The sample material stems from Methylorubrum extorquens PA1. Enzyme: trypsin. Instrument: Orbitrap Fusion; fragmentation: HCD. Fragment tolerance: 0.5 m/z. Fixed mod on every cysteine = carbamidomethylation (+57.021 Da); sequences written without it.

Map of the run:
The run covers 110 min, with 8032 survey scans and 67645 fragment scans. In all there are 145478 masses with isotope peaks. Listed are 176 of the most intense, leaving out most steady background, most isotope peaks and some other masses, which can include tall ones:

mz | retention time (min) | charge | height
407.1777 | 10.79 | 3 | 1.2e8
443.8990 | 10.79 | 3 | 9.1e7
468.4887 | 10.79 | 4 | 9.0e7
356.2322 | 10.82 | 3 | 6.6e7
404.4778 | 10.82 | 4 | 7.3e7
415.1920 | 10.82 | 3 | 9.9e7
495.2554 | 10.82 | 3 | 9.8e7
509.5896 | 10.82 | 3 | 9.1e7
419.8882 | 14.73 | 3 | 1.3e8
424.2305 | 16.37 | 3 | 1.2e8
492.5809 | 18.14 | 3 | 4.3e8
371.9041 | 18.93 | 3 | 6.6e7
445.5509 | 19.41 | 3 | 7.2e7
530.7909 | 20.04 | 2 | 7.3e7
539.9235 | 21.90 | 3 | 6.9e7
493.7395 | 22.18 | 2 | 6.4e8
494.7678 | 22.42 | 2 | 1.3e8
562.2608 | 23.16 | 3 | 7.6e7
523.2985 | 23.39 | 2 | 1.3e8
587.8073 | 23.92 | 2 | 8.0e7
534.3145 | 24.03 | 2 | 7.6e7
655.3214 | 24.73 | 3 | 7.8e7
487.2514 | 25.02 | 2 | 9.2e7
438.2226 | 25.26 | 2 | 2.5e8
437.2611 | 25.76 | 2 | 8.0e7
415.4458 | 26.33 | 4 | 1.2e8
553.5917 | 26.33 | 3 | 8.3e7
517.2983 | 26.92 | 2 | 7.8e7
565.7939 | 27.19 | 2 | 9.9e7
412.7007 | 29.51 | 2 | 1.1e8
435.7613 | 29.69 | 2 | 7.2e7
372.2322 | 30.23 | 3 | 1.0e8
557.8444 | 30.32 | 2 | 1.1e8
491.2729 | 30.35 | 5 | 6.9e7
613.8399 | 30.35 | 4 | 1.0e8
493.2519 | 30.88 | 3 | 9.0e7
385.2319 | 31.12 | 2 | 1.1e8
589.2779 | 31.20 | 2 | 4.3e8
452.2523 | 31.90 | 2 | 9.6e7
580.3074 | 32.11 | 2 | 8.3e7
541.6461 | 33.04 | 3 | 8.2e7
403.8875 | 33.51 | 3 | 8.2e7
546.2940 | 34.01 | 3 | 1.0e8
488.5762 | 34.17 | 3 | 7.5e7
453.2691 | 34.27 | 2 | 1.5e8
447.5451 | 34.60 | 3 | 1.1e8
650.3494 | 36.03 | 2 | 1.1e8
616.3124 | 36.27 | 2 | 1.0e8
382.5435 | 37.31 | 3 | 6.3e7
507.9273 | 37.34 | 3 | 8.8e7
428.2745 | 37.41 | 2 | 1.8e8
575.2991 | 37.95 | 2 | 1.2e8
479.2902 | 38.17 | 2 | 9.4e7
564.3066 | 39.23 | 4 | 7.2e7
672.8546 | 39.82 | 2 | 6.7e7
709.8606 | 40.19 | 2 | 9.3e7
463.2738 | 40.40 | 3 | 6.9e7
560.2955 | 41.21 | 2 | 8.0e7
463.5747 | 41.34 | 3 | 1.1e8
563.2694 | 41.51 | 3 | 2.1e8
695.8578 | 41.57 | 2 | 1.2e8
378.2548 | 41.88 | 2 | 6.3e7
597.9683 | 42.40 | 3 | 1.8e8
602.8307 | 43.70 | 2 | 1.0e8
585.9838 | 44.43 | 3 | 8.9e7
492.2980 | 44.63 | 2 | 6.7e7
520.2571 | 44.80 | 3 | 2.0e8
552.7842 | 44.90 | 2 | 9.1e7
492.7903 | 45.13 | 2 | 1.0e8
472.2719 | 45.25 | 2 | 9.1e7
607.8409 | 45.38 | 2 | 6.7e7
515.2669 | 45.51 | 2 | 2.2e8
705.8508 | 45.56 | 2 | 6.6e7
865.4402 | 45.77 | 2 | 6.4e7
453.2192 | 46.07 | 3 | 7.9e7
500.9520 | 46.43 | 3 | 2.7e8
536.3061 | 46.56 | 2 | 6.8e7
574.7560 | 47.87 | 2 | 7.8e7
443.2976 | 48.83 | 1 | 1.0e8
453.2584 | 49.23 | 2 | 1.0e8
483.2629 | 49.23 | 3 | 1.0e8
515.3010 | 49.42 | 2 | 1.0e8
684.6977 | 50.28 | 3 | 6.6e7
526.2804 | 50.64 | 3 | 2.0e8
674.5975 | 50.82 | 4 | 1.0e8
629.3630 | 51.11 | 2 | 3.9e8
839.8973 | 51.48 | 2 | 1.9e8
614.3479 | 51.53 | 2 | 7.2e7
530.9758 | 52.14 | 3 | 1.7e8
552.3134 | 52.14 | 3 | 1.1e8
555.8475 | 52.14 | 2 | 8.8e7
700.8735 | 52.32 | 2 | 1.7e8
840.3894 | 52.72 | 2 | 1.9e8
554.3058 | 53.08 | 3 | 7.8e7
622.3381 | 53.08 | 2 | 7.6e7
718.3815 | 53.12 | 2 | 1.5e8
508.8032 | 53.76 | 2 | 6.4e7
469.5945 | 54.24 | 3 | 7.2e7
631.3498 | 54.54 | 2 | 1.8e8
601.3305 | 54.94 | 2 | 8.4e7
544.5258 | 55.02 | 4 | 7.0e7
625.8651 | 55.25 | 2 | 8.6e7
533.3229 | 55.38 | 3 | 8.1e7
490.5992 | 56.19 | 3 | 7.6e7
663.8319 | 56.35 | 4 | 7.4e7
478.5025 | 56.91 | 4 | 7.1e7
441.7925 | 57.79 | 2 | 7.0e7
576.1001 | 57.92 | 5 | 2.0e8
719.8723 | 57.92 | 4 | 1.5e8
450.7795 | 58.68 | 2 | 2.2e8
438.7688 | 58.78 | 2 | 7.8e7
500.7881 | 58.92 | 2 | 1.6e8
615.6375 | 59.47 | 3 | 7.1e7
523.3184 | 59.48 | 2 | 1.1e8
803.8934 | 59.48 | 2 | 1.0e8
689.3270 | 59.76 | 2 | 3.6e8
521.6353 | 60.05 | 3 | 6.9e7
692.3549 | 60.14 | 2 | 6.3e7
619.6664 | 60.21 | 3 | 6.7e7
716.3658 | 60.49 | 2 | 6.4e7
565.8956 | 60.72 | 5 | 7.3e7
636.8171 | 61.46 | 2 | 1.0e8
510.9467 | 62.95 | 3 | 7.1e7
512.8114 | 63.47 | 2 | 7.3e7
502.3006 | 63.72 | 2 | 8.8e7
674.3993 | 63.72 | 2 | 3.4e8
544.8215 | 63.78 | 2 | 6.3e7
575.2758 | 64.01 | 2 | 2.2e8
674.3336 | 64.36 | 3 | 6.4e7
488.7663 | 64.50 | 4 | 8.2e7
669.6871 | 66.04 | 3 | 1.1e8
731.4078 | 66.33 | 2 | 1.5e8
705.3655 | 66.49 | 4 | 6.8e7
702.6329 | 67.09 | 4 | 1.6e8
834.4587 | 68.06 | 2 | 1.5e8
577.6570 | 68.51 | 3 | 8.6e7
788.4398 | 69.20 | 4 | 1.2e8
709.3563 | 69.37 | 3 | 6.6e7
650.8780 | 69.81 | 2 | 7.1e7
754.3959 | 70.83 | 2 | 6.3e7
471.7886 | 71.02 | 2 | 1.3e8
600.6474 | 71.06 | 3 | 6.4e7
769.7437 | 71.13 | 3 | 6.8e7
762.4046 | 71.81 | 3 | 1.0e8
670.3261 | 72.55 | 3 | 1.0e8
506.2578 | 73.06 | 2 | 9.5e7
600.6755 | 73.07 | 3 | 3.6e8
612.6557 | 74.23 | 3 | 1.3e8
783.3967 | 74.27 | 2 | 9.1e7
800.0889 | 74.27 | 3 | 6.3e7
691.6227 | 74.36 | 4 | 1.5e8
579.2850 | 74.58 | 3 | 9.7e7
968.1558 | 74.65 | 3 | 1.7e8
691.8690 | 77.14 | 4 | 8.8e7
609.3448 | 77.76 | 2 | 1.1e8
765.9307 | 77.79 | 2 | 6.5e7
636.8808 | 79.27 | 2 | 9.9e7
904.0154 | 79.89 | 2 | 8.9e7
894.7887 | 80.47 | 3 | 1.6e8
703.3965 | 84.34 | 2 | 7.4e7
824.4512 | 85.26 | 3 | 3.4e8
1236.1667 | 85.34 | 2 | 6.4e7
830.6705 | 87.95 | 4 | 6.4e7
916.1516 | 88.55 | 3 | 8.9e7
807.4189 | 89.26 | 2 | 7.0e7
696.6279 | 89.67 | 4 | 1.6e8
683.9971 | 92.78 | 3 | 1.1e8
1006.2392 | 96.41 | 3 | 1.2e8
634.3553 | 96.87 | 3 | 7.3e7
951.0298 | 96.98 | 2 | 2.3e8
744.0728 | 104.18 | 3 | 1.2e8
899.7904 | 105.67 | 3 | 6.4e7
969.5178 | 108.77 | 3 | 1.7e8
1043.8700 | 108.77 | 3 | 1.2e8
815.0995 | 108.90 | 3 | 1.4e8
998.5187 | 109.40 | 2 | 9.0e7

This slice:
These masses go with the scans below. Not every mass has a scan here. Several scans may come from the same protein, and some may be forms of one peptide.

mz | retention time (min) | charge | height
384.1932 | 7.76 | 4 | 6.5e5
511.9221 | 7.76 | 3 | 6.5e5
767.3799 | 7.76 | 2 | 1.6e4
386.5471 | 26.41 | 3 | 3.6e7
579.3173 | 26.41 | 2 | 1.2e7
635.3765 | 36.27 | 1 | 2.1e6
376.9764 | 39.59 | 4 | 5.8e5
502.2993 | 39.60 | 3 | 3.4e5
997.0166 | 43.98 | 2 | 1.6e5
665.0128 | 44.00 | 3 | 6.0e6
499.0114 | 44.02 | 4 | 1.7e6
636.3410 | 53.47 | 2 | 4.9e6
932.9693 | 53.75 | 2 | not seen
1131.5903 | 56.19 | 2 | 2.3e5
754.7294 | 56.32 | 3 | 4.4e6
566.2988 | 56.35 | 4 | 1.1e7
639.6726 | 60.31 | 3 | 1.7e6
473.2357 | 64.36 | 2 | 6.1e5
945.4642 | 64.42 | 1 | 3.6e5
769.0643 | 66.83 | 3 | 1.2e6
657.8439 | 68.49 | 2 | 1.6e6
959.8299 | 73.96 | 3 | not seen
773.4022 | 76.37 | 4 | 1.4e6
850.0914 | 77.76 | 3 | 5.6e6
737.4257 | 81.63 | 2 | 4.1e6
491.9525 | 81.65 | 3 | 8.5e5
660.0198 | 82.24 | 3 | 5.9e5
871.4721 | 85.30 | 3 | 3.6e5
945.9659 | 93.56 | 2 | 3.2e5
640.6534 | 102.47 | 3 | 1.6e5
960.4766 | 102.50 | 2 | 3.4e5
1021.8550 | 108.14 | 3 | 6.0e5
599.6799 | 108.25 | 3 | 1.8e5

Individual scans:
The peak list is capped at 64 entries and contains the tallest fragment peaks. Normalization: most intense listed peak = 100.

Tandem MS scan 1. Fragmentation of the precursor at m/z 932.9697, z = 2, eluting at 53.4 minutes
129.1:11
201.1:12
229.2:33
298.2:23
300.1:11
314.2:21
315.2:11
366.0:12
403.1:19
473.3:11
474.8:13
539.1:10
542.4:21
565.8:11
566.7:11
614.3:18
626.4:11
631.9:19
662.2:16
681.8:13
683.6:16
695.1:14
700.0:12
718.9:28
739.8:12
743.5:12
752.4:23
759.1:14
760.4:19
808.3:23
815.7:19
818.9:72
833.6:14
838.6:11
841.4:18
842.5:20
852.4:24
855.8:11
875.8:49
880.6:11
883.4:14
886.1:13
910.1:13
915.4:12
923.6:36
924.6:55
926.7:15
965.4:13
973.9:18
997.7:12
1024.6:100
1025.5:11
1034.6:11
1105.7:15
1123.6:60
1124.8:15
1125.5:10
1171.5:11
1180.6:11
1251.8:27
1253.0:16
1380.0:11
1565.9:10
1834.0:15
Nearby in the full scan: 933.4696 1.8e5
Peak identities: a2 (201.1), b2 (229.2), b3 (300.1), y3 (403.1), b6 (614.3), y10(2+) (626.4), y12(2+) (718.9), y6-17 (743.5), y6 (760.4), y14(2+) (818.9), b8 (841.4), y15(2+) (875.8), y7 (923.6), y8 (1024.6), y8 13C (1025.5), b10 (1105.7), y9 (1123.6), y9 13C (1124.8), y10 (1251.8), y11 (1380.0), y13 (1565.9)
Proposed peptides:
1. DLAEGQKVTYEVEIDR - secure, 99%
From: Cold-shock DNA-binding domain protein (TK0001_4950, A0A2N9AW19, Methylorubrum extorquens)

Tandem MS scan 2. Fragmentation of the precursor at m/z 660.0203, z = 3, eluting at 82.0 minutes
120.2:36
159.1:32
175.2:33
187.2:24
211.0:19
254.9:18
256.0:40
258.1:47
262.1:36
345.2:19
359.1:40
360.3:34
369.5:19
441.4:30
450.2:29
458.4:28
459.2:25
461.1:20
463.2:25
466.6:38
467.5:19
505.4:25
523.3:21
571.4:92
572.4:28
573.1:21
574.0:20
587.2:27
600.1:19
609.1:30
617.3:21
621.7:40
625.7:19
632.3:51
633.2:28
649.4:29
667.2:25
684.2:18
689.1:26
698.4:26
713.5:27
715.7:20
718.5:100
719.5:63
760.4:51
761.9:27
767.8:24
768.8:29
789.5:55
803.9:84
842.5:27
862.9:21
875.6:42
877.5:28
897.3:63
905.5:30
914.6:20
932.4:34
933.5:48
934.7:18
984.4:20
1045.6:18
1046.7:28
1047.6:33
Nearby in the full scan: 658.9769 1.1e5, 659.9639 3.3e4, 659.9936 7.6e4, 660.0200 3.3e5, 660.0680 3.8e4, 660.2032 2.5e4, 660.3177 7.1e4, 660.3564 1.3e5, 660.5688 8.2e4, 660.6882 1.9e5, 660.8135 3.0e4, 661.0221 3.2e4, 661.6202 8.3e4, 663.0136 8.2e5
Peak identities: F immonium (120.2), y1 (175.2), b2 (262.1), b6(2+) (345.2), b3-18 or y3 (359.1), y4 (458.4), b9(2+) (466.6), y5 (571.4), y5 13C (572.4), y6 (718.5), b7 (760.4), y7 (789.5), b9 (932.4), y9 (1046.7)
Proposed peptides:
1. TCDKALAATEQAFLVALR - secure, 99%
From: META domain-containing protein (KEC54_04890, A0AAX3WK04, Methylorubrum extorquens)

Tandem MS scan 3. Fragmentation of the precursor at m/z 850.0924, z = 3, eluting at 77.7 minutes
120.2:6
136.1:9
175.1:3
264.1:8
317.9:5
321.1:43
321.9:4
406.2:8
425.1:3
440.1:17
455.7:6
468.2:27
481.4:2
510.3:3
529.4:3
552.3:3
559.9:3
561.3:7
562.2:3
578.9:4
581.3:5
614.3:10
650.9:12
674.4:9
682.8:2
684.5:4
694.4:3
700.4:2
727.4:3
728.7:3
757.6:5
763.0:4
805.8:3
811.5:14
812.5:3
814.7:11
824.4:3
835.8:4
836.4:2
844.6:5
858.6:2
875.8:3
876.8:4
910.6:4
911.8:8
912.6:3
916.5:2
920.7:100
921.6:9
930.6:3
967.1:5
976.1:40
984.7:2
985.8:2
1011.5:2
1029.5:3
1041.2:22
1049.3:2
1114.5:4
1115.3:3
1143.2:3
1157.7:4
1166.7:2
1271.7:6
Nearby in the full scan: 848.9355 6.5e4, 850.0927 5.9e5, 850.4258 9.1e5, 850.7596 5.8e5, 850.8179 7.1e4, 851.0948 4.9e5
Peak identities: F immonium (120.2), Y immonium (136.1), y1 (175.1), b2 (264.1), b3 (321.1), y7(2+) (406.2), a4 (440.1), b4 (468.2), y9(2+) (529.4), y5 (561.3), y5 13C (562.2), y10(2+) (578.9), b5 (581.3), y17(3+) (614.3), y18-18(3+) (650.9), y6 (674.4), y12(2+) (700.4), y14(2+) (757.6), y7 (811.5), y7 13C (812.5), y15(2+) (814.7), y8 (910.6), y17-18(2+) or y17-17(2+) (911.8), y17(2+) (920.7), y18(2+) (984.7), y19(2+) (1041.2), y21(2+) (1143.2), y11 (1271.7)
Proposed peptides:
1. (+43.01)-GYGFIQPDNGGKDVFVHISAVER - probable, 90%
From: Cold-shock DNA-binding domain protein (TK0001_4950, A0A2N9AW19, Methylorubrum extorquens)

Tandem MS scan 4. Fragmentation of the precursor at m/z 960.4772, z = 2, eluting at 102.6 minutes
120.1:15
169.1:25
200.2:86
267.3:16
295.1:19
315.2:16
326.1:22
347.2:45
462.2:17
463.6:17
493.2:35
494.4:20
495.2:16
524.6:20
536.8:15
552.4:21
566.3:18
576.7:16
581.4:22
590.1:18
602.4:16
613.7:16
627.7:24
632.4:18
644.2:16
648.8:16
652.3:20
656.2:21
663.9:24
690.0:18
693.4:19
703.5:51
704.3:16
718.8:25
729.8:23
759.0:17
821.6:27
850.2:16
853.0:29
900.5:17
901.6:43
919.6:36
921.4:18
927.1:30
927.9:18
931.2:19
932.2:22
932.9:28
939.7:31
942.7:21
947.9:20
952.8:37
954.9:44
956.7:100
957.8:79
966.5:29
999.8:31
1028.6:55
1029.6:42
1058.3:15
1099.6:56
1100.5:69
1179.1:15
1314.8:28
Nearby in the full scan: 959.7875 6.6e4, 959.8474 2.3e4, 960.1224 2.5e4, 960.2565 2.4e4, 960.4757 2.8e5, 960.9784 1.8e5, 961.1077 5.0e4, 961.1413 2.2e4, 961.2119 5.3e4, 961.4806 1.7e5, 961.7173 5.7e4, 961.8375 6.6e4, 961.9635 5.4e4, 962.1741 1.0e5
Peak identities: F immonium (120.1), b2 (200.2), b3 (347.2), y4 (493.2), y5 (656.2), y7 (900.5), y9 (1028.6), y9 13C (1029.6), y10 (1099.6), b11-17 (1100.5)
Proposed peptides:
1. AQFFLDVAAGPFYGFNR - secure, 99%
From: Non-heme haloperoxidase (TK0001_1926, A0A2N9AMF4, Methylorubrum extorquens)

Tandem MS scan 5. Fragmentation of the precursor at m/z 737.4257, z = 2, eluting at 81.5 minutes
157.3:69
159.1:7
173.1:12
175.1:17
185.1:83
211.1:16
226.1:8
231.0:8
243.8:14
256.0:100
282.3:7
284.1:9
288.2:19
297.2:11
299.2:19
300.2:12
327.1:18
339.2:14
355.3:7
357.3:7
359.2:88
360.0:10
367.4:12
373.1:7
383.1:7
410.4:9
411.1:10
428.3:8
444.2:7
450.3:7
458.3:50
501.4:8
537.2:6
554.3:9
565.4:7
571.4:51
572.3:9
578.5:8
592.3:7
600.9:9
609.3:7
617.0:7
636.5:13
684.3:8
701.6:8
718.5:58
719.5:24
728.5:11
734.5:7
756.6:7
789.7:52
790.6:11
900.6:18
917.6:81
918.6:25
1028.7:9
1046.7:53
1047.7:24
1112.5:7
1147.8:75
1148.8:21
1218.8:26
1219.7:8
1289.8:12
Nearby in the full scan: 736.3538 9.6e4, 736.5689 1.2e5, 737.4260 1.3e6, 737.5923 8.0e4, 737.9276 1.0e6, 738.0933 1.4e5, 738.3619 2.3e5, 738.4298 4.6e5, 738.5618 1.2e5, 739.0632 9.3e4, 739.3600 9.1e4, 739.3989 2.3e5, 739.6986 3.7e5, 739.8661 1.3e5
Relative to scan 2, this peptide measures about 504.20 Da lighter. The peaks in common include scan 2's y1, y4, y5, y6, y7 and y9. Moved by the same mass: scan 2's b7 to 256.0 (b3 here), b9 to 428.3 (b5 here).
Peak identities: a2 (157.3), y1 (175.1), b2 (185.1), b3 (256.0), y2 (288.2), a4 (299.2), b4 (327.1), y3 (359.2), y3 13C (360.0), b5-18 (410.4), b5 (428.3), y4 (458.3), y5-17 (554.3), y10-18(2+) (565.4), y5 (571.4), y5 13C (572.3), y12-18(2+) (636.5), y6 (718.5), y6 13C (719.5), parent-18(2+) (728.5), b8 (756.6), y7 (789.7), y7 13C (790.6), y8-17 (900.6), y8 (917.6), y8 13C (918.6), y9-18 (1028.7), y9 (1046.7), y9 13C (1047.7), y10 (1147.8), y10 13C (1148.8), y11 (1218.8), y11 13C (1219.7), y12 (1289.8)
Proposed peptides:
1. ALAATEQAFLVALR - secure, 99%
From: META domain-containing protein (KEC54_04890, A0AAX3WK04, Methylorubrum extorquens)

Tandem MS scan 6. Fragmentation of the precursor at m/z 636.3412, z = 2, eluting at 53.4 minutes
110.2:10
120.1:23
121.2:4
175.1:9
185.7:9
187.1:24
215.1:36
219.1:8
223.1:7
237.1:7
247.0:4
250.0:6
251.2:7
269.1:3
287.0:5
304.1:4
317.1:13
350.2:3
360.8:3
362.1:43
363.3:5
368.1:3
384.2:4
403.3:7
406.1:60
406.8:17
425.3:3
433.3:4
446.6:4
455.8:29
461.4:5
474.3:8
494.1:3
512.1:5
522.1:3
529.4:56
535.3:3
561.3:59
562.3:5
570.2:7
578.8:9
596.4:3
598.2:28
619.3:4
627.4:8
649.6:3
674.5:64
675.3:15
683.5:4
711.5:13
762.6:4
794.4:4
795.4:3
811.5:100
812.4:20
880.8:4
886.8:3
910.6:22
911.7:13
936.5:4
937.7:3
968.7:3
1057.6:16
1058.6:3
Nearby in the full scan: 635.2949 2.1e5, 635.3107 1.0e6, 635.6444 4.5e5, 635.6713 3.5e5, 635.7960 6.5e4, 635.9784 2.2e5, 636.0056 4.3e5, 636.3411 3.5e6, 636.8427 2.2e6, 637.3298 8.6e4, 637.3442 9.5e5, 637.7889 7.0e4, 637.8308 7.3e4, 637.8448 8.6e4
Relative to scan 3, this peptide measures about 1276.59 Da lighter. Shared peaks include scan 3's y1, y5, y6, y7, y7(2+), y8, y9(2+) and y10(2+).
Peak identities: H immonium (110.2), F immonium (120.1), y1 (175.1), a2 (187.1), b2 (215.1), y2 (304.1), b3 (362.1), b3 13C (363.3), y3 (403.3), y7(2+) (406.1), a4 (433.3), y8(2+) (455.8), y4 (474.3), y9(2+) (529.4), y5 (561.3), y5 13C (562.3), y10(2+) (578.8), b5 (598.2), parent-18(2+) (627.4), y6 (674.5), y6 13C (675.3), a6 (683.5), b6 (711.5), y7 (811.5), y7 13C (812.4), y8 (910.6), y8 13C (911.7), b9 (968.7), y9 (1057.6), y9 13C (1058.6)
Proposed peptides:
1. DVFVHISAVER - secure, 99%
From: Cold-shock DNA-binding domain protein (TK0001_4950, A0A2N9AW19, Methylorubrum extorquens)

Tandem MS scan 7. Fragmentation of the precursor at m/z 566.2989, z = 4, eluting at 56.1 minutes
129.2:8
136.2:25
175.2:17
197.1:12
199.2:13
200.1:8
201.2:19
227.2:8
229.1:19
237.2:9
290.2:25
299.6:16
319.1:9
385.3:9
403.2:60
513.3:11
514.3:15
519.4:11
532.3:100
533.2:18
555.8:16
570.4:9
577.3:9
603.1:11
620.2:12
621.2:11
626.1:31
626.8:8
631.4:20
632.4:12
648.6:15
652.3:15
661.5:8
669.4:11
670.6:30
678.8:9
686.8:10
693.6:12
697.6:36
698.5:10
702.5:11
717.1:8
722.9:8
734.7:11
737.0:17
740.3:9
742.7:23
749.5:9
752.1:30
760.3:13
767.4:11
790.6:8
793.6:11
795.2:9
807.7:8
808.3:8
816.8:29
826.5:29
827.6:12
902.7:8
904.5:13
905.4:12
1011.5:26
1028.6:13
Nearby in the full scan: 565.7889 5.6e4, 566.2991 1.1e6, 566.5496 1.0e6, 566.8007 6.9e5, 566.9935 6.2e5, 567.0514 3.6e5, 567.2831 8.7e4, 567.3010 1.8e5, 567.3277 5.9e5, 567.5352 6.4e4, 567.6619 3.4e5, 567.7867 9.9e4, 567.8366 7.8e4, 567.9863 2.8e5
Relative to scan 1, the neutral mass is about 397.24 Da heavier. Shared peaks include scan 1's y3, y6 and y10(2+). Moved by the same mass: scan 1's b3 to 697.6 (b7 here), b6 to 1011.5 (b10 here).
Peak identities: b2 (129.2), Y immonium (136.2), y1 (175.2), y2 (290.2), y3-18 (385.3), y3 (403.2), b5 (513.3), y4 (532.3), y4 13C (533.2), b11(2+) (570.4), b12(2+) (620.2), y10(2+) (626.1), y5 (631.4), b13-18(2+) (661.5), a7 (669.4), b13(2+) (670.6), b7 (697.6), b7 13C (698.5), b14(2+) (752.1), y6 (760.3), b15-18(2+) (807.7), b8 (826.5), b8 13C (827.6), b10 (1011.5)
Proposed peptides:
1. AGLRDLAEGQKVTYEVEIDR - secure, 99%
From: Cold-shock DNA-binding domain protein (TK0001_4950, A0A2N9AW19, Methylorubrum extorquens)

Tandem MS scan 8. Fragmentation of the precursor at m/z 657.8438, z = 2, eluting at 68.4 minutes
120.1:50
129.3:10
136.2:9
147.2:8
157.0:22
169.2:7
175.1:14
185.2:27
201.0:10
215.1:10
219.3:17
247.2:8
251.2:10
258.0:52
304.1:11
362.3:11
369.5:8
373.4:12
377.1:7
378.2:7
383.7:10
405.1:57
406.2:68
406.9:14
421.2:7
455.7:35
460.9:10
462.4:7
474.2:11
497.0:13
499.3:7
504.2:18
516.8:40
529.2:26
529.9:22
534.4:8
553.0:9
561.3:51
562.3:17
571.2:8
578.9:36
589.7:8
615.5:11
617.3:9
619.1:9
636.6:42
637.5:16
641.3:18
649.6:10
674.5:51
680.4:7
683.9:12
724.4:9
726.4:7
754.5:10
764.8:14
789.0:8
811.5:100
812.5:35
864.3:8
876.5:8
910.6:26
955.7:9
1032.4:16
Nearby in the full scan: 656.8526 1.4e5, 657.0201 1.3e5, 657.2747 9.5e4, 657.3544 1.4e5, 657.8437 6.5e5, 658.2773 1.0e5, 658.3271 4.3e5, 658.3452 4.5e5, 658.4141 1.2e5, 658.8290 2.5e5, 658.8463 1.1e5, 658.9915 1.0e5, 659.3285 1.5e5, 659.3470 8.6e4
Relative to scan 6, the neutral mass is about 43.01 Da heavier. Shared peaks include scan 6's y5, y6, y7, y7(2+), y8, y8(2+), y9(2+) and y10(2+). Shifted by that mass: that scan's b2 to 258.0, b3 to 405.1, b5 to 641.3, b6 to 754.5.
Peak identities: F immonium (120.1), y1-18 (157.0), y1 (175.1), b2 (258.0), y2 (304.1), a3 (377.1), b3 (405.1), y7(2+) (406.2), b7(2+) (421.2), y8(2+) (455.7), y4 (474.2), b4 (504.2), y9(2+) (529.2), y5 (561.3), y5 13C (562.3), y10(2+) (578.9), b5 (641.3), y6 (674.5), a6 (726.4), b6 (754.5), y7 (811.5), y7 13C (812.5), y8 (910.6)
Proposed peptides:
1. (+43.01)-DVFVHISAVER - favoured, 75%
2. another sequence or form - outside chance, 25%
From: Cold-shock DNA-binding domain protein (TK0001_4950, A0A2N9AW19, Methylorubrum extorquens), if the peptide is right

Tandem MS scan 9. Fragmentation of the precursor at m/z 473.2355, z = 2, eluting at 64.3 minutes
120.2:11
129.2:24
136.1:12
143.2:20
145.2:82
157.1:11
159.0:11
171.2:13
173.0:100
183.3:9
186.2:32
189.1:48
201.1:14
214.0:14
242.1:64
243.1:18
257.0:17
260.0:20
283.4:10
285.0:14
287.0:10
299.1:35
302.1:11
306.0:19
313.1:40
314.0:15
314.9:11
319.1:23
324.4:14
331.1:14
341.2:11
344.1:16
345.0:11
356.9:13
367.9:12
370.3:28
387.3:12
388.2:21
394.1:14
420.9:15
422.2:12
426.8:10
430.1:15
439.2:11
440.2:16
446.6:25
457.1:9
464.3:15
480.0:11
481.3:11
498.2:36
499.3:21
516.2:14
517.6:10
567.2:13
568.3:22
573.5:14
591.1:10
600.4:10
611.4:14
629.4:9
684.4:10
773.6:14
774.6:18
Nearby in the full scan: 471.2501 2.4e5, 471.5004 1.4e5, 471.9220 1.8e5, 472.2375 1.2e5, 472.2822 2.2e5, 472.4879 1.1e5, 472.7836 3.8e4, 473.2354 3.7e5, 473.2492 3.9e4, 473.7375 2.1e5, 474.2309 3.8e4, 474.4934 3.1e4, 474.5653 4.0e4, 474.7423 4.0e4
Peak identities: a1 (145.2), b1 (173.0), y2 (189.1), b2-18 (242.1), b2 (260.0), y3-18 (299.1), b3-18 (313.1), b3 (331.1), b4 (388.2), y4 (430.1), parent-18(2+) (464.3), b5-18 (498.2), b5 (516.2), y8 (773.6)
Proposed peptides:
1. (+43.01)-ESAGQLQVA - probable, 90%
From: Cold-shock DNA-binding domain protein (TK0001_4950, A0A2N9AW19, Methylorubrum extorquens)

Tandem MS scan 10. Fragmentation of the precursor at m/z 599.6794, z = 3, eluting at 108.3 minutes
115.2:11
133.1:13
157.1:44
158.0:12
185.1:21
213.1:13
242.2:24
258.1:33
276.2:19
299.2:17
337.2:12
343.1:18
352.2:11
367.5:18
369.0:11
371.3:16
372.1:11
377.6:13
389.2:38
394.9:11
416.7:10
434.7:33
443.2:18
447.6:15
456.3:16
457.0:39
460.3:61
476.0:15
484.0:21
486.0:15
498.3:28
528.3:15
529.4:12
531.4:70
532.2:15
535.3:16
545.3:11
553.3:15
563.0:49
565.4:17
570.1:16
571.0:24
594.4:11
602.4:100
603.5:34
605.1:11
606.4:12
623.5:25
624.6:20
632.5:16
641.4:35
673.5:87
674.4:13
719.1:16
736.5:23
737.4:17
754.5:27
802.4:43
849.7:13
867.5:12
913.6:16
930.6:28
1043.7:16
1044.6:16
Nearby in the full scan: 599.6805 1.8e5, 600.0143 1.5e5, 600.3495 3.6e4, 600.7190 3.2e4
Peak identities: a2 or y1-18 (157.1), b2 (185.1), b3 (242.2), y2 (276.2), y3 (389.2), b9(2+) (434.7), b5 (456.3), y4 (460.3), b10(2+) (498.3), y5 (531.4), b11(2+) (563.0), y6 (602.4), y6 13C (603.5), b7 (641.4), y7 (673.5), y7 13C (674.4), b8 (754.5), y8 (802.4), b9 (867.5), y9 (930.6), y10 (1043.7)
Proposed peptides:
1. ALGTLNAILQEAAAALTR - secure, 99%
From: ABC transporter ATP-binding protein (KEC54_16065, A0AAX3W9B8, Methylorubrum extorquens)

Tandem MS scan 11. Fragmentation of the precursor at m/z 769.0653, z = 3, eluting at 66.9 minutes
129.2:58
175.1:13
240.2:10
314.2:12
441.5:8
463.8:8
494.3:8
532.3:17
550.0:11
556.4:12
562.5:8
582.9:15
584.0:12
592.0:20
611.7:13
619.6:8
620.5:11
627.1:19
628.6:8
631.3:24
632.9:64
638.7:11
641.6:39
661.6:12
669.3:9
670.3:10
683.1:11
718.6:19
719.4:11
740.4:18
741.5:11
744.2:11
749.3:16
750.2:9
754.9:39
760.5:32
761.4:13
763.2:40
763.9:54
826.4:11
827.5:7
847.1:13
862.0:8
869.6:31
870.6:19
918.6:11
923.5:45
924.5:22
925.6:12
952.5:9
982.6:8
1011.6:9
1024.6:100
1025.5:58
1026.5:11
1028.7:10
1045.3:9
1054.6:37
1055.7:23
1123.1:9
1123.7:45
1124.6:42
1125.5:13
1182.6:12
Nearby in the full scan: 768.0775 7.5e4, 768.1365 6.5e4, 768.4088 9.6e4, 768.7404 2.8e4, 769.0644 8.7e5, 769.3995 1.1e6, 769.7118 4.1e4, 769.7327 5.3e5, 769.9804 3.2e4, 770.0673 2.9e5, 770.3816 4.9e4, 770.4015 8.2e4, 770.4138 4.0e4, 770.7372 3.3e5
Relative to scan 7, the neutral mass is about 43.01 Da heavier. The peaks in common include scan 7's y1, y4, y5 and y6. Moved by the same mass, divided by the ion's charge: scan 7's b5 to 556.4, b7 to 740.4, b8 to 869.6, b10 to 1054.6, b11(2+) to 592.0.
Peak identities: y1 (175.1), b4 (441.5), b9(2+) (463.8), y4 (532.3), b5 (556.4), y9(2+) (562.5), b11-18(2+) (582.9), b11(2+) (592.0), y5 (631.3), b12(2+) (641.6), b6 (669.3), b13-18(2+) (683.1), b7 (740.4), b7 13C (741.5), y6 (760.5), y6 13C (761.4), parent-18(3+) (763.2), b8 (869.6), b8 13C (870.6), y7 (923.5), y7 13C (924.5), y8 (1024.6), y8 13C (1025.5), b10 (1054.6), b10 13C (1055.7), y9 (1123.7), b11 (1182.6)
Proposed peptides:
1. (+43.01)-AGLRDLAEGQKVTYEVEIDR - uncertain, 55%
2. another sequence or form - uncertain, 45%
From: Cold-shock DNA-binding domain protein (TK0001_4950, A0A2N9AW19, Methylorubrum extorquens), if the peptide is right

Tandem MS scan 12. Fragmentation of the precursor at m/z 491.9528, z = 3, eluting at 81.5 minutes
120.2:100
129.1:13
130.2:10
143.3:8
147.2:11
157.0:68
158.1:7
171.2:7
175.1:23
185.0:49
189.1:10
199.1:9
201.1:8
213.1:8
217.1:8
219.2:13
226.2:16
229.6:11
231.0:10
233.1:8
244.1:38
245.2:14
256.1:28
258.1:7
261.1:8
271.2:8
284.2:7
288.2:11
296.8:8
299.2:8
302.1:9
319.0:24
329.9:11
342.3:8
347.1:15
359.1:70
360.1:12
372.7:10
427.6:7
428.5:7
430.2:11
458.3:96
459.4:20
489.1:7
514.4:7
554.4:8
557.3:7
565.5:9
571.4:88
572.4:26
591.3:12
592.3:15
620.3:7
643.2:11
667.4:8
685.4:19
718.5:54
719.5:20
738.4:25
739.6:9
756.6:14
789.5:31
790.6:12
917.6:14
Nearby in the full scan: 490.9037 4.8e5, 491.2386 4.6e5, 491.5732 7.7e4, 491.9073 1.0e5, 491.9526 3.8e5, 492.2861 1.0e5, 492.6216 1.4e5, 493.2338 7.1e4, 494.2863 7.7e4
Same neutral mass as scan 5, in a different charge state and at about the same time. Recurring here: scan 5's y1, y2, y3, y4, y5, y6, y7 and y8.
Peak identities: F immonium (120.2), y1-18 or a2 (157.0), y1 (175.1), b2 (185.0), b3 (256.1), y2-17 (271.2), y2 (288.2), a4 (299.2), y3-17 (342.3), y3 (359.1), y3 13C (360.1), y4 (458.3), y5-17 (554.4), b6 (557.3), y10-18(2+) (565.5), y5 (571.4), y5 13C (572.4), b7 (685.4), y6 (718.5), y6 13C (719.5), b8-18 (738.4), b8-18 13C (739.6), y7 (789.5), y7 13C (790.6), y8 (917.6)
Proposed peptides:
1. ALAATEQAFLVALR - secure, 99%
From: META domain-containing protein (KEC54_04890, A0AAX3WK04, Methylorubrum extorquens)

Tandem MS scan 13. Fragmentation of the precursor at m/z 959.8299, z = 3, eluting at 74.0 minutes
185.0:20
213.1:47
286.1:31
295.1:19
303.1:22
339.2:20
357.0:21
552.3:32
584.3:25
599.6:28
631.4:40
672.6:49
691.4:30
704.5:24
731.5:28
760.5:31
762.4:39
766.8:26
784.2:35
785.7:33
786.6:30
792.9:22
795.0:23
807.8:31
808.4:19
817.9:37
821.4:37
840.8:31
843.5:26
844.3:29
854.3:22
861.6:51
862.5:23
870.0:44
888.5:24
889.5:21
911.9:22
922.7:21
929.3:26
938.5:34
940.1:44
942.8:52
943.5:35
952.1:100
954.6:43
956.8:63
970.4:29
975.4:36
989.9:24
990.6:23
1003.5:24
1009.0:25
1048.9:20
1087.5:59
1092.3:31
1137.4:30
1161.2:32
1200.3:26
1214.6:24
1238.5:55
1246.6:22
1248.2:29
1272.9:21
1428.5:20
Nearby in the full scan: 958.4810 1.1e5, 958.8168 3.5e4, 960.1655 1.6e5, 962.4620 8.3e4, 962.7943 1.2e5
Peak identities: y3 (303.1), b5 (584.3), y6 (631.4), y7 (760.5), b14(2+) (766.8), y8-18 or b16-18(2+) (843.5), y8 (861.6), y8 13C (862.5), b19(2+) (1009.0), y10 (1087.5), b11 (1272.9)
Proposed peptides:
1. LRQVSTTTQEQMGATASLITESLQGAR - probable, 90%
From: ABC transporter ATP-binding protein (KEC54_16065, A0AAX3W9B8, Methylorubrum extorquens)

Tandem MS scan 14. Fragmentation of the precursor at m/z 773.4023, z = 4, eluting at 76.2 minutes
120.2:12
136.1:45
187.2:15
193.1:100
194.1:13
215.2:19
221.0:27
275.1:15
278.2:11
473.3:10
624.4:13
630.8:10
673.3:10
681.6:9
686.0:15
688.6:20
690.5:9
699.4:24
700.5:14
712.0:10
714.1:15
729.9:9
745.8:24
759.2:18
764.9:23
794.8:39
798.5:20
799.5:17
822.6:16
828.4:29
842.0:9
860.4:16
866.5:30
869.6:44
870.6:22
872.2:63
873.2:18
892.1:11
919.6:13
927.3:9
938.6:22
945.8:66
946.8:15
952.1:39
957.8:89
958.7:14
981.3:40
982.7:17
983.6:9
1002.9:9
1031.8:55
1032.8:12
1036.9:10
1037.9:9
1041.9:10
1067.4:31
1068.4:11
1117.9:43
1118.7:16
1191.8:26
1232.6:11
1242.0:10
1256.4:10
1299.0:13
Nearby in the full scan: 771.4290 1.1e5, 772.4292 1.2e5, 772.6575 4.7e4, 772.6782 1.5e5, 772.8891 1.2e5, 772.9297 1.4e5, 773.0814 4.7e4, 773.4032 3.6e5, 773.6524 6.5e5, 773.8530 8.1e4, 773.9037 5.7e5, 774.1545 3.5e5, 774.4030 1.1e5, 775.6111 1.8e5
Peak identities: F immonium (120.2), Y immonium (136.1), a2 (193.1), b2 (221.0), b3 (278.2), y6-18 or y12(2+) (624.4), y17(3+) (630.8), y7 (699.4), y7 13C (700.5), y20(3+) (712.0), y22(3+) (794.8), y8 (798.5), y23(3+) (828.4), y24(3+) (866.5), y9 (869.6), y9 13C (870.6), y16(2+) (872.2), y25(3+) (919.6), y26(3+) (938.6), y17(2+) (945.8), y27(3+) (957.8), y18(2+) (981.3), y10 (982.7), y10 13C (983.6), y19(2+) (1031.8), y20(2+) (1067.4), y21(2+) (1117.9), y23(2+) (1242.0), y24(2+) (1299.0)
Proposed peptides:
1. GYGGCNTFTATAFPLREQHLAVGPLALTK - secure, 99%
From: META domain-containing protein (KEC54_04890, A0AAX3WK04, Methylorubrum extorquens)

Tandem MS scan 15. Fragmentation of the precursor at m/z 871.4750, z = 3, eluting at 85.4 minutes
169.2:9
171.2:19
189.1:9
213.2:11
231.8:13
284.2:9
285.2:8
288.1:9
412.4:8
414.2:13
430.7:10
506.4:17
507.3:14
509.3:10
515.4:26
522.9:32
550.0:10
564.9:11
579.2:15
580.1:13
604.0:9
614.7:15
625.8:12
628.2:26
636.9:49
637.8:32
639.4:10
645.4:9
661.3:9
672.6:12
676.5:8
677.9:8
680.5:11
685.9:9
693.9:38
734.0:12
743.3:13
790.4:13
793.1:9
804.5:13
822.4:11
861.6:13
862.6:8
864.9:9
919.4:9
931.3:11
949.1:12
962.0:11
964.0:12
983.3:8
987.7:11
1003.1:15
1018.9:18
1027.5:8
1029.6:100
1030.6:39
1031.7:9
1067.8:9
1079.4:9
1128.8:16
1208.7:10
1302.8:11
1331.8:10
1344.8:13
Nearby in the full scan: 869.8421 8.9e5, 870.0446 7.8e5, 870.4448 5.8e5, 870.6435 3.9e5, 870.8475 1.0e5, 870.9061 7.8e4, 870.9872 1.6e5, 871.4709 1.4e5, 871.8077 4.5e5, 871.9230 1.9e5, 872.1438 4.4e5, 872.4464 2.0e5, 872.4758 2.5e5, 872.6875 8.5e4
Peak identities: b4 (506.4), y5 (515.4), b10(2+) (522.9), y12(2+) (564.9), y13(2+) (614.7), b12(2+) (636.9), b14-18(2+) (734.0), b14(2+) (743.3), y8 (804.5), y9 (861.6), y9 13C (862.6), b9 (987.7), y21(2+) (1018.9), b10-17 (1027.5), y11 (1029.6), y11 13C (1030.6), y12 (1128.8)
Proposed peptides:
1. YRADAPALEGIDLVVPAGSTTALVGR - secure, 99%
From: ABC transporter ATP-binding protein (KEC54_16065, A0AAX3W9B8, Methylorubrum extorquens)

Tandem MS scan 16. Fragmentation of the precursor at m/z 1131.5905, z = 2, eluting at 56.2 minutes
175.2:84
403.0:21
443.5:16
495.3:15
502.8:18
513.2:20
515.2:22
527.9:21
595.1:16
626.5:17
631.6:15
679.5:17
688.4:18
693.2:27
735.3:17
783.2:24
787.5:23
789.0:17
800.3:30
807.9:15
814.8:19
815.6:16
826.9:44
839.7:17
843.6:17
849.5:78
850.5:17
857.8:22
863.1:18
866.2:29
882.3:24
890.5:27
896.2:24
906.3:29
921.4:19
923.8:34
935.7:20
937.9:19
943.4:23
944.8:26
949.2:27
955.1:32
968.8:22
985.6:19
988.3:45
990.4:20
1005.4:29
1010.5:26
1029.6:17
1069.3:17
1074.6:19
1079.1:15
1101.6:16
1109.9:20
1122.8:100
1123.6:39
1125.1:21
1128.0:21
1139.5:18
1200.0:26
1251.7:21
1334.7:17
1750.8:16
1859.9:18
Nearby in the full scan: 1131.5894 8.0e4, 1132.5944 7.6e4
The same neutral mass as scan 7, in a different charge state and at about the same time. Shared peaks include scan 7's b5, b8, y1 and y5.
Peak identities: y1 (175.2), b5 (513.2), b6 (626.5), y5 (631.6), b7-18 (679.5), b8 (826.9), y7 (923.8), parent-18(2+) (1122.8), y10 (1251.7), b17 (1859.9)
Proposed peptides:
1. AGLRDLAEGQKVTYEVEIDR - secure, 99%
From: Cold-shock DNA-binding domain protein (TK0001_4950, A0A2N9AW19, Methylorubrum extorquens)

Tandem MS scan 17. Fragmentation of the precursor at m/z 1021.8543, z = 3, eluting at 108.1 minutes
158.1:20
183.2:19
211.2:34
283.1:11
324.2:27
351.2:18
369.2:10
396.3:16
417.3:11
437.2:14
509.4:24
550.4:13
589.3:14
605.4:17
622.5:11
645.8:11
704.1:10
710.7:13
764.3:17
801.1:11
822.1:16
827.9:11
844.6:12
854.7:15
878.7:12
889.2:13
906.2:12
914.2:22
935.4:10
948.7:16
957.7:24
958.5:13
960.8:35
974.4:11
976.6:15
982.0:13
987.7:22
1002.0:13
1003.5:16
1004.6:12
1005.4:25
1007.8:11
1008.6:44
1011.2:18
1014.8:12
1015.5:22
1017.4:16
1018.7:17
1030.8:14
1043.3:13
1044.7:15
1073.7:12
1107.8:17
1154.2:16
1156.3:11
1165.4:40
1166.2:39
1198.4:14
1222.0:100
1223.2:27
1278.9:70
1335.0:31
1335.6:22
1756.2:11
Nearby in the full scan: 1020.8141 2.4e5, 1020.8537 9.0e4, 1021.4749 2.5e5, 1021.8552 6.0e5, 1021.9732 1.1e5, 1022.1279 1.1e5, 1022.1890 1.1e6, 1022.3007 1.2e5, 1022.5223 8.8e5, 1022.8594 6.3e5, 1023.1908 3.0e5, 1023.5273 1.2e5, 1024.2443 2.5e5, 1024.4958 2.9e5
Peak identities: a2 or y1-17 (158.1), b3 (283.1), b4 (396.3), y3 (417.3), b5 (509.4), b6-17 (605.4), b6 (622.5), y7 (844.6), y8 (957.7), y8 13C (958.5), b19-18(2+) (976.6), y18(2+) (1007.8), y19(2+) (1043.3), y20(2+) (1107.8), y21-18(2+) (1156.3), y21(2+) (1165.4), y22(2+) (1222.0), y24(2+) (1335.0)
Proposed peptides:
1. NAPILLLDEATSALDSESEHLVQEALER - probable, 90%
From: ABC transporter ATP-binding protein (KEC54_16065, A0AAX3W9B8, Methylorubrum extorquens)

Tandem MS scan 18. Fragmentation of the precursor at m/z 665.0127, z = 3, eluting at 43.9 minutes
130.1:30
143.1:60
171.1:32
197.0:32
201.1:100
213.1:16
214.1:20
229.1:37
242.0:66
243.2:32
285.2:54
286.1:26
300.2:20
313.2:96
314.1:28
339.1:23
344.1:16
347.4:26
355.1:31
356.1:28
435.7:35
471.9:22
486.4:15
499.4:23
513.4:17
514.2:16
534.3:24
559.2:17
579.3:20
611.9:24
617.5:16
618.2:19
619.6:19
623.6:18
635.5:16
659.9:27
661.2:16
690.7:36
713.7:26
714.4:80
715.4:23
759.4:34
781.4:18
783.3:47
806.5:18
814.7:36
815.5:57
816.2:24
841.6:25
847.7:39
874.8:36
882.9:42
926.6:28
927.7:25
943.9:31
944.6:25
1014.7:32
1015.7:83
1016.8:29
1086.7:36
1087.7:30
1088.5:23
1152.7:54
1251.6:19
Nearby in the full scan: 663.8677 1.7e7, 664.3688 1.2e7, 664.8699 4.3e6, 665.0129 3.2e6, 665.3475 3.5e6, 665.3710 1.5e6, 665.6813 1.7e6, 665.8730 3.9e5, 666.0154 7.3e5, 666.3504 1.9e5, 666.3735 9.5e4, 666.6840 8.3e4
Compared with scan 1, this peptide measures about 128.09 Da heavier. The peaks in common include scan 1's b2, b3 and b8. Shifted by that mass, divided by the ion's charge: scan 1's y8 to 1152.7 (y9 here), y9 to 1251.6 (y10 here), y10(2+) to 690.7 (y11(2+) here), y12(2+) to 783.3 (y13(2+) here), y14(2+) to 882.9 (y15(2+) here).
Peak identities: y1-17 (130.1), a2 (201.1), b2 (229.1), y2-18 (285.2), b3 (300.2), b9(2+) (471.9), y4-17 (514.2), y10-18(2+) or b11(2+) (617.5), y11(2+) (690.7), y6 (759.4), y13(2+) (783.3), b8 (841.6), y14(2+) (847.7), y15(2+) (882.9), y9 (1152.7), y10 (1251.6)
Proposed peptides:
1. DLAEGQKVTYEVEIDRK - secure, 99%
From: Cold-shock DNA-binding domain protein (TK0001_4950, A0A2N9AW19, Methylorubrum extorquens)

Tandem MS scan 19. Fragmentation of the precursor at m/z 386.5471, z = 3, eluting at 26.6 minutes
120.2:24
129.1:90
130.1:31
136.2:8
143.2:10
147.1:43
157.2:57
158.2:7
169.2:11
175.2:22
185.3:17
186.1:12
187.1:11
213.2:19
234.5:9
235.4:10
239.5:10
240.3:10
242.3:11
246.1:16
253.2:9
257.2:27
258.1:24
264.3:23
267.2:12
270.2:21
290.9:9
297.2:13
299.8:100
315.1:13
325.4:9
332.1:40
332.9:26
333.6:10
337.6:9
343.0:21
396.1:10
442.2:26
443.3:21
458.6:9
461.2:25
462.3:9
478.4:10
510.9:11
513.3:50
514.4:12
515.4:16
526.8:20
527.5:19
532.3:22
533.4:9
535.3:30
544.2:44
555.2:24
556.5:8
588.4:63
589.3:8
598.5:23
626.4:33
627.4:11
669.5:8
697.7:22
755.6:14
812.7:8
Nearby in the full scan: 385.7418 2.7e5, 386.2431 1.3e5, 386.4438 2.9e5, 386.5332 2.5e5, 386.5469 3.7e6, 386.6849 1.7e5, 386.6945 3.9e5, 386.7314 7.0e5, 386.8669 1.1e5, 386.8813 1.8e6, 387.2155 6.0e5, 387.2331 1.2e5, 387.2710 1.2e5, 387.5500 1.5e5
Relative to scan 16, this peptide measures about 1104.55 Da lighter. Shared peaks include that scan's b5 and b6. Moved by the same mass: that scan's y10 to 147.1 (y1 here).
Peak identities: b2 (129.1), y1 (147.1), b5(2+) or y2-18 (257.2), y3 (332.1), b9(2+) (442.2), y4 (461.2), y4 13C (462.3), b5 (513.3), b5 13C (514.4), y9(2+) (515.4), y5 (532.3), y5 13C (533.4), y10(2+) (544.2), b6 (626.4), b6 13C (627.4)
Proposed peptides:
1. AGLRDLAEGQK - secure, 99%
From: Cold-shock DNA-binding domain protein (TK0001_4950, A0A2N9AW19, Methylorubrum extorquens)

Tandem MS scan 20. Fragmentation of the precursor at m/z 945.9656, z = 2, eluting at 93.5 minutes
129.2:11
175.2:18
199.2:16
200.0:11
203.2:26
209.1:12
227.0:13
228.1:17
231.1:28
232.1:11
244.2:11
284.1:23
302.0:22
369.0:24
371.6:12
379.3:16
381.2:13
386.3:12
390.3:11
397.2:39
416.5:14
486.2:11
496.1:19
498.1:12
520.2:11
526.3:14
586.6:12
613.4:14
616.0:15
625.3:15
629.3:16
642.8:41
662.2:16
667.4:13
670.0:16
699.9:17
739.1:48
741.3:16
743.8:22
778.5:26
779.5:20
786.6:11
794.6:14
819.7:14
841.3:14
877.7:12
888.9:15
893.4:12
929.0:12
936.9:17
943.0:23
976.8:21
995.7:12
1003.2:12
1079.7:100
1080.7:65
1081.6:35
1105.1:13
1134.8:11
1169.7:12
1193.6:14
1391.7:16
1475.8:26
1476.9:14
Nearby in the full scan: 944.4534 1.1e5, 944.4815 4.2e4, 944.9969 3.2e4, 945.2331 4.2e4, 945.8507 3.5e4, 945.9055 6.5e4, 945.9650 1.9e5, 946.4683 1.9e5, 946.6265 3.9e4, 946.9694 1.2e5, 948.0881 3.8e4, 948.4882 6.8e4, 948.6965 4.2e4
Peak identities: y1 (175.2), a2 (203.2), b2 (231.1), y3 (379.3), b6-17 (625.3), parent-18(2+) (936.9), y9 (1079.7), y9 13C (1080.7), y13 (1475.8), y13 13C (1476.9)
Proposed peptides:
1. TEANPEGLPIEVFDGFR - probable, 90%
From: Non-heme haloperoxidase (TK0001_1926, A0A2N9AMF4, Methylorubrum extorquens)

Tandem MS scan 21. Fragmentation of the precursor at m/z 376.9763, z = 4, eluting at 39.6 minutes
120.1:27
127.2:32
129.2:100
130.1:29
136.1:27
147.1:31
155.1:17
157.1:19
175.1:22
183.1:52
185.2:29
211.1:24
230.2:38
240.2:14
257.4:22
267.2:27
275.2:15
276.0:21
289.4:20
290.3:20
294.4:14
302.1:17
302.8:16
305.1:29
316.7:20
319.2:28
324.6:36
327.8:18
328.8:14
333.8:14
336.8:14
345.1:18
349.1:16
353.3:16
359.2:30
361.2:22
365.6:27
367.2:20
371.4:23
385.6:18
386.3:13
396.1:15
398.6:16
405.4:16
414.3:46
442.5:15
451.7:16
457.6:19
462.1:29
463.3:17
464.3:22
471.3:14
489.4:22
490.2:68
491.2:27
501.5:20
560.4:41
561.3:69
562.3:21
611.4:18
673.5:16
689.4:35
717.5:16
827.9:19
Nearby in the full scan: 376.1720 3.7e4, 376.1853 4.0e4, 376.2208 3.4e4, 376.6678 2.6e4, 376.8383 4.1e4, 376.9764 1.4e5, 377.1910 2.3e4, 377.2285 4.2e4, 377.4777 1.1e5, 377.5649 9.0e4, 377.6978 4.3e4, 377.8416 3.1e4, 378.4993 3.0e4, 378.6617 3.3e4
Peak identities: y1-18 (129.2), y1 (147.1), a2 (230.2), y2 (275.2), b7-18(2+) or y3-17 (359.2), a3 (367.2), y8(2+) (414.3), y4 (489.4), b4-18 or y10-18(2+) (490.2), y5 (560.4), b5-18 (561.3), b5-18 13C (562.3), y6 (673.5)
Proposed peptides:
1. EQHLAVGPLALTKK - secure, 99%
From: META domain-containing protein (KEC54_04890, A0AAX3WK04, Methylorubrum extorquens)

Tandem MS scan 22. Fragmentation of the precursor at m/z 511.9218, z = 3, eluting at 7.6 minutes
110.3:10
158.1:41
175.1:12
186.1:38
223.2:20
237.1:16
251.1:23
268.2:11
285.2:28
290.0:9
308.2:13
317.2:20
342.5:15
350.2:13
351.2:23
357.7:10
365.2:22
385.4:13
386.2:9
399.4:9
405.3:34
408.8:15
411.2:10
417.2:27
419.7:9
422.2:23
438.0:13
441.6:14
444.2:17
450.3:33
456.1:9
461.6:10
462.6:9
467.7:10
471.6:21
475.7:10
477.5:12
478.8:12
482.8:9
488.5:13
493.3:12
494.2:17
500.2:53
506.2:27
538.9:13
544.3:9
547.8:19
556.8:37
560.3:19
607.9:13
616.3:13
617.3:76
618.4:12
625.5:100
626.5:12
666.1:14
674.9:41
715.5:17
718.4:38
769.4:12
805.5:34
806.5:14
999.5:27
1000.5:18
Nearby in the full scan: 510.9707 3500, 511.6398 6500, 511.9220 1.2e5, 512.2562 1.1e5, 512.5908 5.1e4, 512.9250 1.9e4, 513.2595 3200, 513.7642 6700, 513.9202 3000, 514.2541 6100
Peak identities: a2 (158.1), y1 (175.1), b2 (186.1), b3-17 or b5(2+) (268.2), b3 (285.2), y3 (317.2), b7(2+) (365.2), b8(2+) (408.8), b4 (422.2), y14(3+) or b9-18(2+) (450.3), y10(2+) (471.6), b10-18(2+) (478.8), y11(2+) (500.2), parent-18(3+) (506.2), y12(2+) (556.8), y6 (560.3), y7 (617.3), y7 13C (618.4), y13(2+) (625.5), y14(2+) (674.9), y8 (718.4), y9 (805.5), y9 13C (806.5), y11 (999.5), y11 13C (1000.5)
Proposed peptides:
1. NAVHIGHSTGGGEAAR - secure, 99%
From: Non-heme haloperoxidase (TK0001_1926, A0A2N9AMF4, Methylorubrum extorquens)

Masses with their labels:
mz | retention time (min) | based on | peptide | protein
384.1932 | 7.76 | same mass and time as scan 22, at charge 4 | NAVHIGHSTGGGEAAR | Non-heme haloperoxidase (A0A2N9AMF4)
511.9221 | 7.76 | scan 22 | NAVHIGHSTGGGEAAR | Non-heme haloperoxidase (A0A2N9AMF4)
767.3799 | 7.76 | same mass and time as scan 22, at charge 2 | NAVHIGHSTGGGEAAR | Non-heme haloperoxidase (A0A2N9AMF4)
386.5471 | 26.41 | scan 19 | AGLRDLAEGQK | Cold-shock DNA-binding domain protein (A0A2N9AW19)
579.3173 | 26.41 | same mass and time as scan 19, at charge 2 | AGLRDLAEGQK | Cold-shock DNA-binding domain protein (A0A2N9AW19)
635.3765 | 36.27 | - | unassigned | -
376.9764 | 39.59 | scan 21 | EQHLAVGPLALTKK | META domain-containing protein (A0AAX3WK04)
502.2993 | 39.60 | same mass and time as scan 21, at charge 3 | EQHLAVGPLALTKK | META domain-containing protein (A0AAX3WK04)
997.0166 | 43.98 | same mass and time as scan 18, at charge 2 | DLAEGQKVTYEVEIDRK | Cold-shock DNA-binding domain protein (A0A2N9AW19)
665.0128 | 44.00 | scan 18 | DLAEGQKVTYEVEIDRK | Cold-shock DNA-binding domain protein (A0A2N9AW19)
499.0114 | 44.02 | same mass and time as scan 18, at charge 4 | DLAEGQKVTYEVEIDRK | Cold-shock DNA-binding domain protein (A0A2N9AW19)
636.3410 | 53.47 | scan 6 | DVFVHISAVER | Cold-shock DNA-binding domain protein (A0A2N9AW19)
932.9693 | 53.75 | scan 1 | DLAEGQKVTYEVEIDR | Cold-shock DNA-binding domain protein (A0A2N9AW19)
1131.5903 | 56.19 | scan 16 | AGLRDLAEGQKVTYEVEIDR | Cold-shock DNA-binding domain protein (A0A2N9AW19)
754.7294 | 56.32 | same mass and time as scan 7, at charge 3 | AGLRDLAEGQKVTYEVEIDR | Cold-shock DNA-binding domain protein (A0A2N9AW19)
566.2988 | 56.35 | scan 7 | AGLRDLAEGQKVTYEVEIDR | Cold-shock DNA-binding domain protein (A0A2N9AW19)
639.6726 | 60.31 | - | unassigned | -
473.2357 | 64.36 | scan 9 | (+43.01)-ESAGQLQVA | Cold-shock DNA-binding domain protein (A0A2N9AW19)
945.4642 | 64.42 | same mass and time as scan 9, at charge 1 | (+43.01)-ESAGQLQVA | Cold-shock DNA-binding domain protein (A0A2N9AW19)
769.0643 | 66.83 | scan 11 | (+43.01)-AGLRDLAEGQKVTYEVEIDR (uncertain) | Cold-shock DNA-binding domain protein (A0A2N9AW19), if the peptide is right
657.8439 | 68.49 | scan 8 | (+43.01)-DVFVHISAVER (uncertain) | Cold-shock DNA-binding domain protein (A0A2N9AW19), if the peptide is right
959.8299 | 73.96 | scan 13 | LRQVSTTTQEQMGATASLITESLQGAR | ABC transporter ATP-binding protein (A0AAX3W9B8)
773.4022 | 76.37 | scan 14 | GYGGCNTFTATAFPLREQHLAVGPLALTK | META domain-containing protein (A0AAX3WK04)
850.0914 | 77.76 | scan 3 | (+43.01)-GYGFIQPDNGGKDVFVHISAVER | Cold-shock DNA-binding domain protein (A0A2N9AW19)
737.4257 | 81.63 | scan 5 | ALAATEQAFLVALR | META domain-containing protein (A0AAX3WK04)
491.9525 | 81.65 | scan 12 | ALAATEQAFLVALR | META domain-containing protein (A0AAX3WK04)
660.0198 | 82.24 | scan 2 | TCDKALAATEQAFLVALR | META domain-containing protein (A0AAX3WK04)
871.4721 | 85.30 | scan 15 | YRADAPALEGIDLVVPAGSTTALVGR | ABC transporter ATP-binding protein (A0AAX3W9B8)
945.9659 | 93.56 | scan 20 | TEANPEGLPIEVFDGFR | Non-heme haloperoxidase (A0A2N9AMF4)
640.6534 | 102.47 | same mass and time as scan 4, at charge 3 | AQFFLDVAAGPFYGFNR | Non-heme haloperoxidase (A0A2N9AMF4)
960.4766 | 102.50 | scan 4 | AQFFLDVAAGPFYGFNR | Non-heme haloperoxidase (A0A2N9AMF4)
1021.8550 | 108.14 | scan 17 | NAPILLLDEATSALDSESEHLVQEALER | ABC transporter ATP-binding protein (A0AAX3W9B8)
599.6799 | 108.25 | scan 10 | ALGTLNAILQEAAAALTR | ABC transporter ATP-binding protein (A0AAX3W9B8)

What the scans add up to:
- Scans 1, 3, 6, 7, 9, 16, 18 and 19: 7 peptides of Cold-shock DNA-binding domain protein (TK0001_4950, A0A2N9AW19, Methylorubrum extorquens). These scans cover residues 141-184 and 188-196 of its 196 residues. Scans 8 and 11 may belong here too.
- Scans 2, 5, 12, 14 and 21: 4 peptides of META domain-containing protein (KEC54_04890, A0AAX3WK04, Methylorubrum extorquens). These scans cover residues 93-140 of its 167 residues.
- Scans 4, 20 and 22: 3 peptides of Non-heme haloperoxidase (TK0001_1926, A0A2N9AMF4, Methylorubrum extorquens). These scans cover residues 90-105, 133-149 and 157-173 of its 278 residues.
- Scans 10, 13, 15 and 17: 4 peptides of ABC transporter ATP-binding protein (KEC54_16065, A0AAX3W9B8, Methylorubrum extorquens). These scans cover residues 192-218, 303-320, 356-381 and 501-528 of its 597 residues.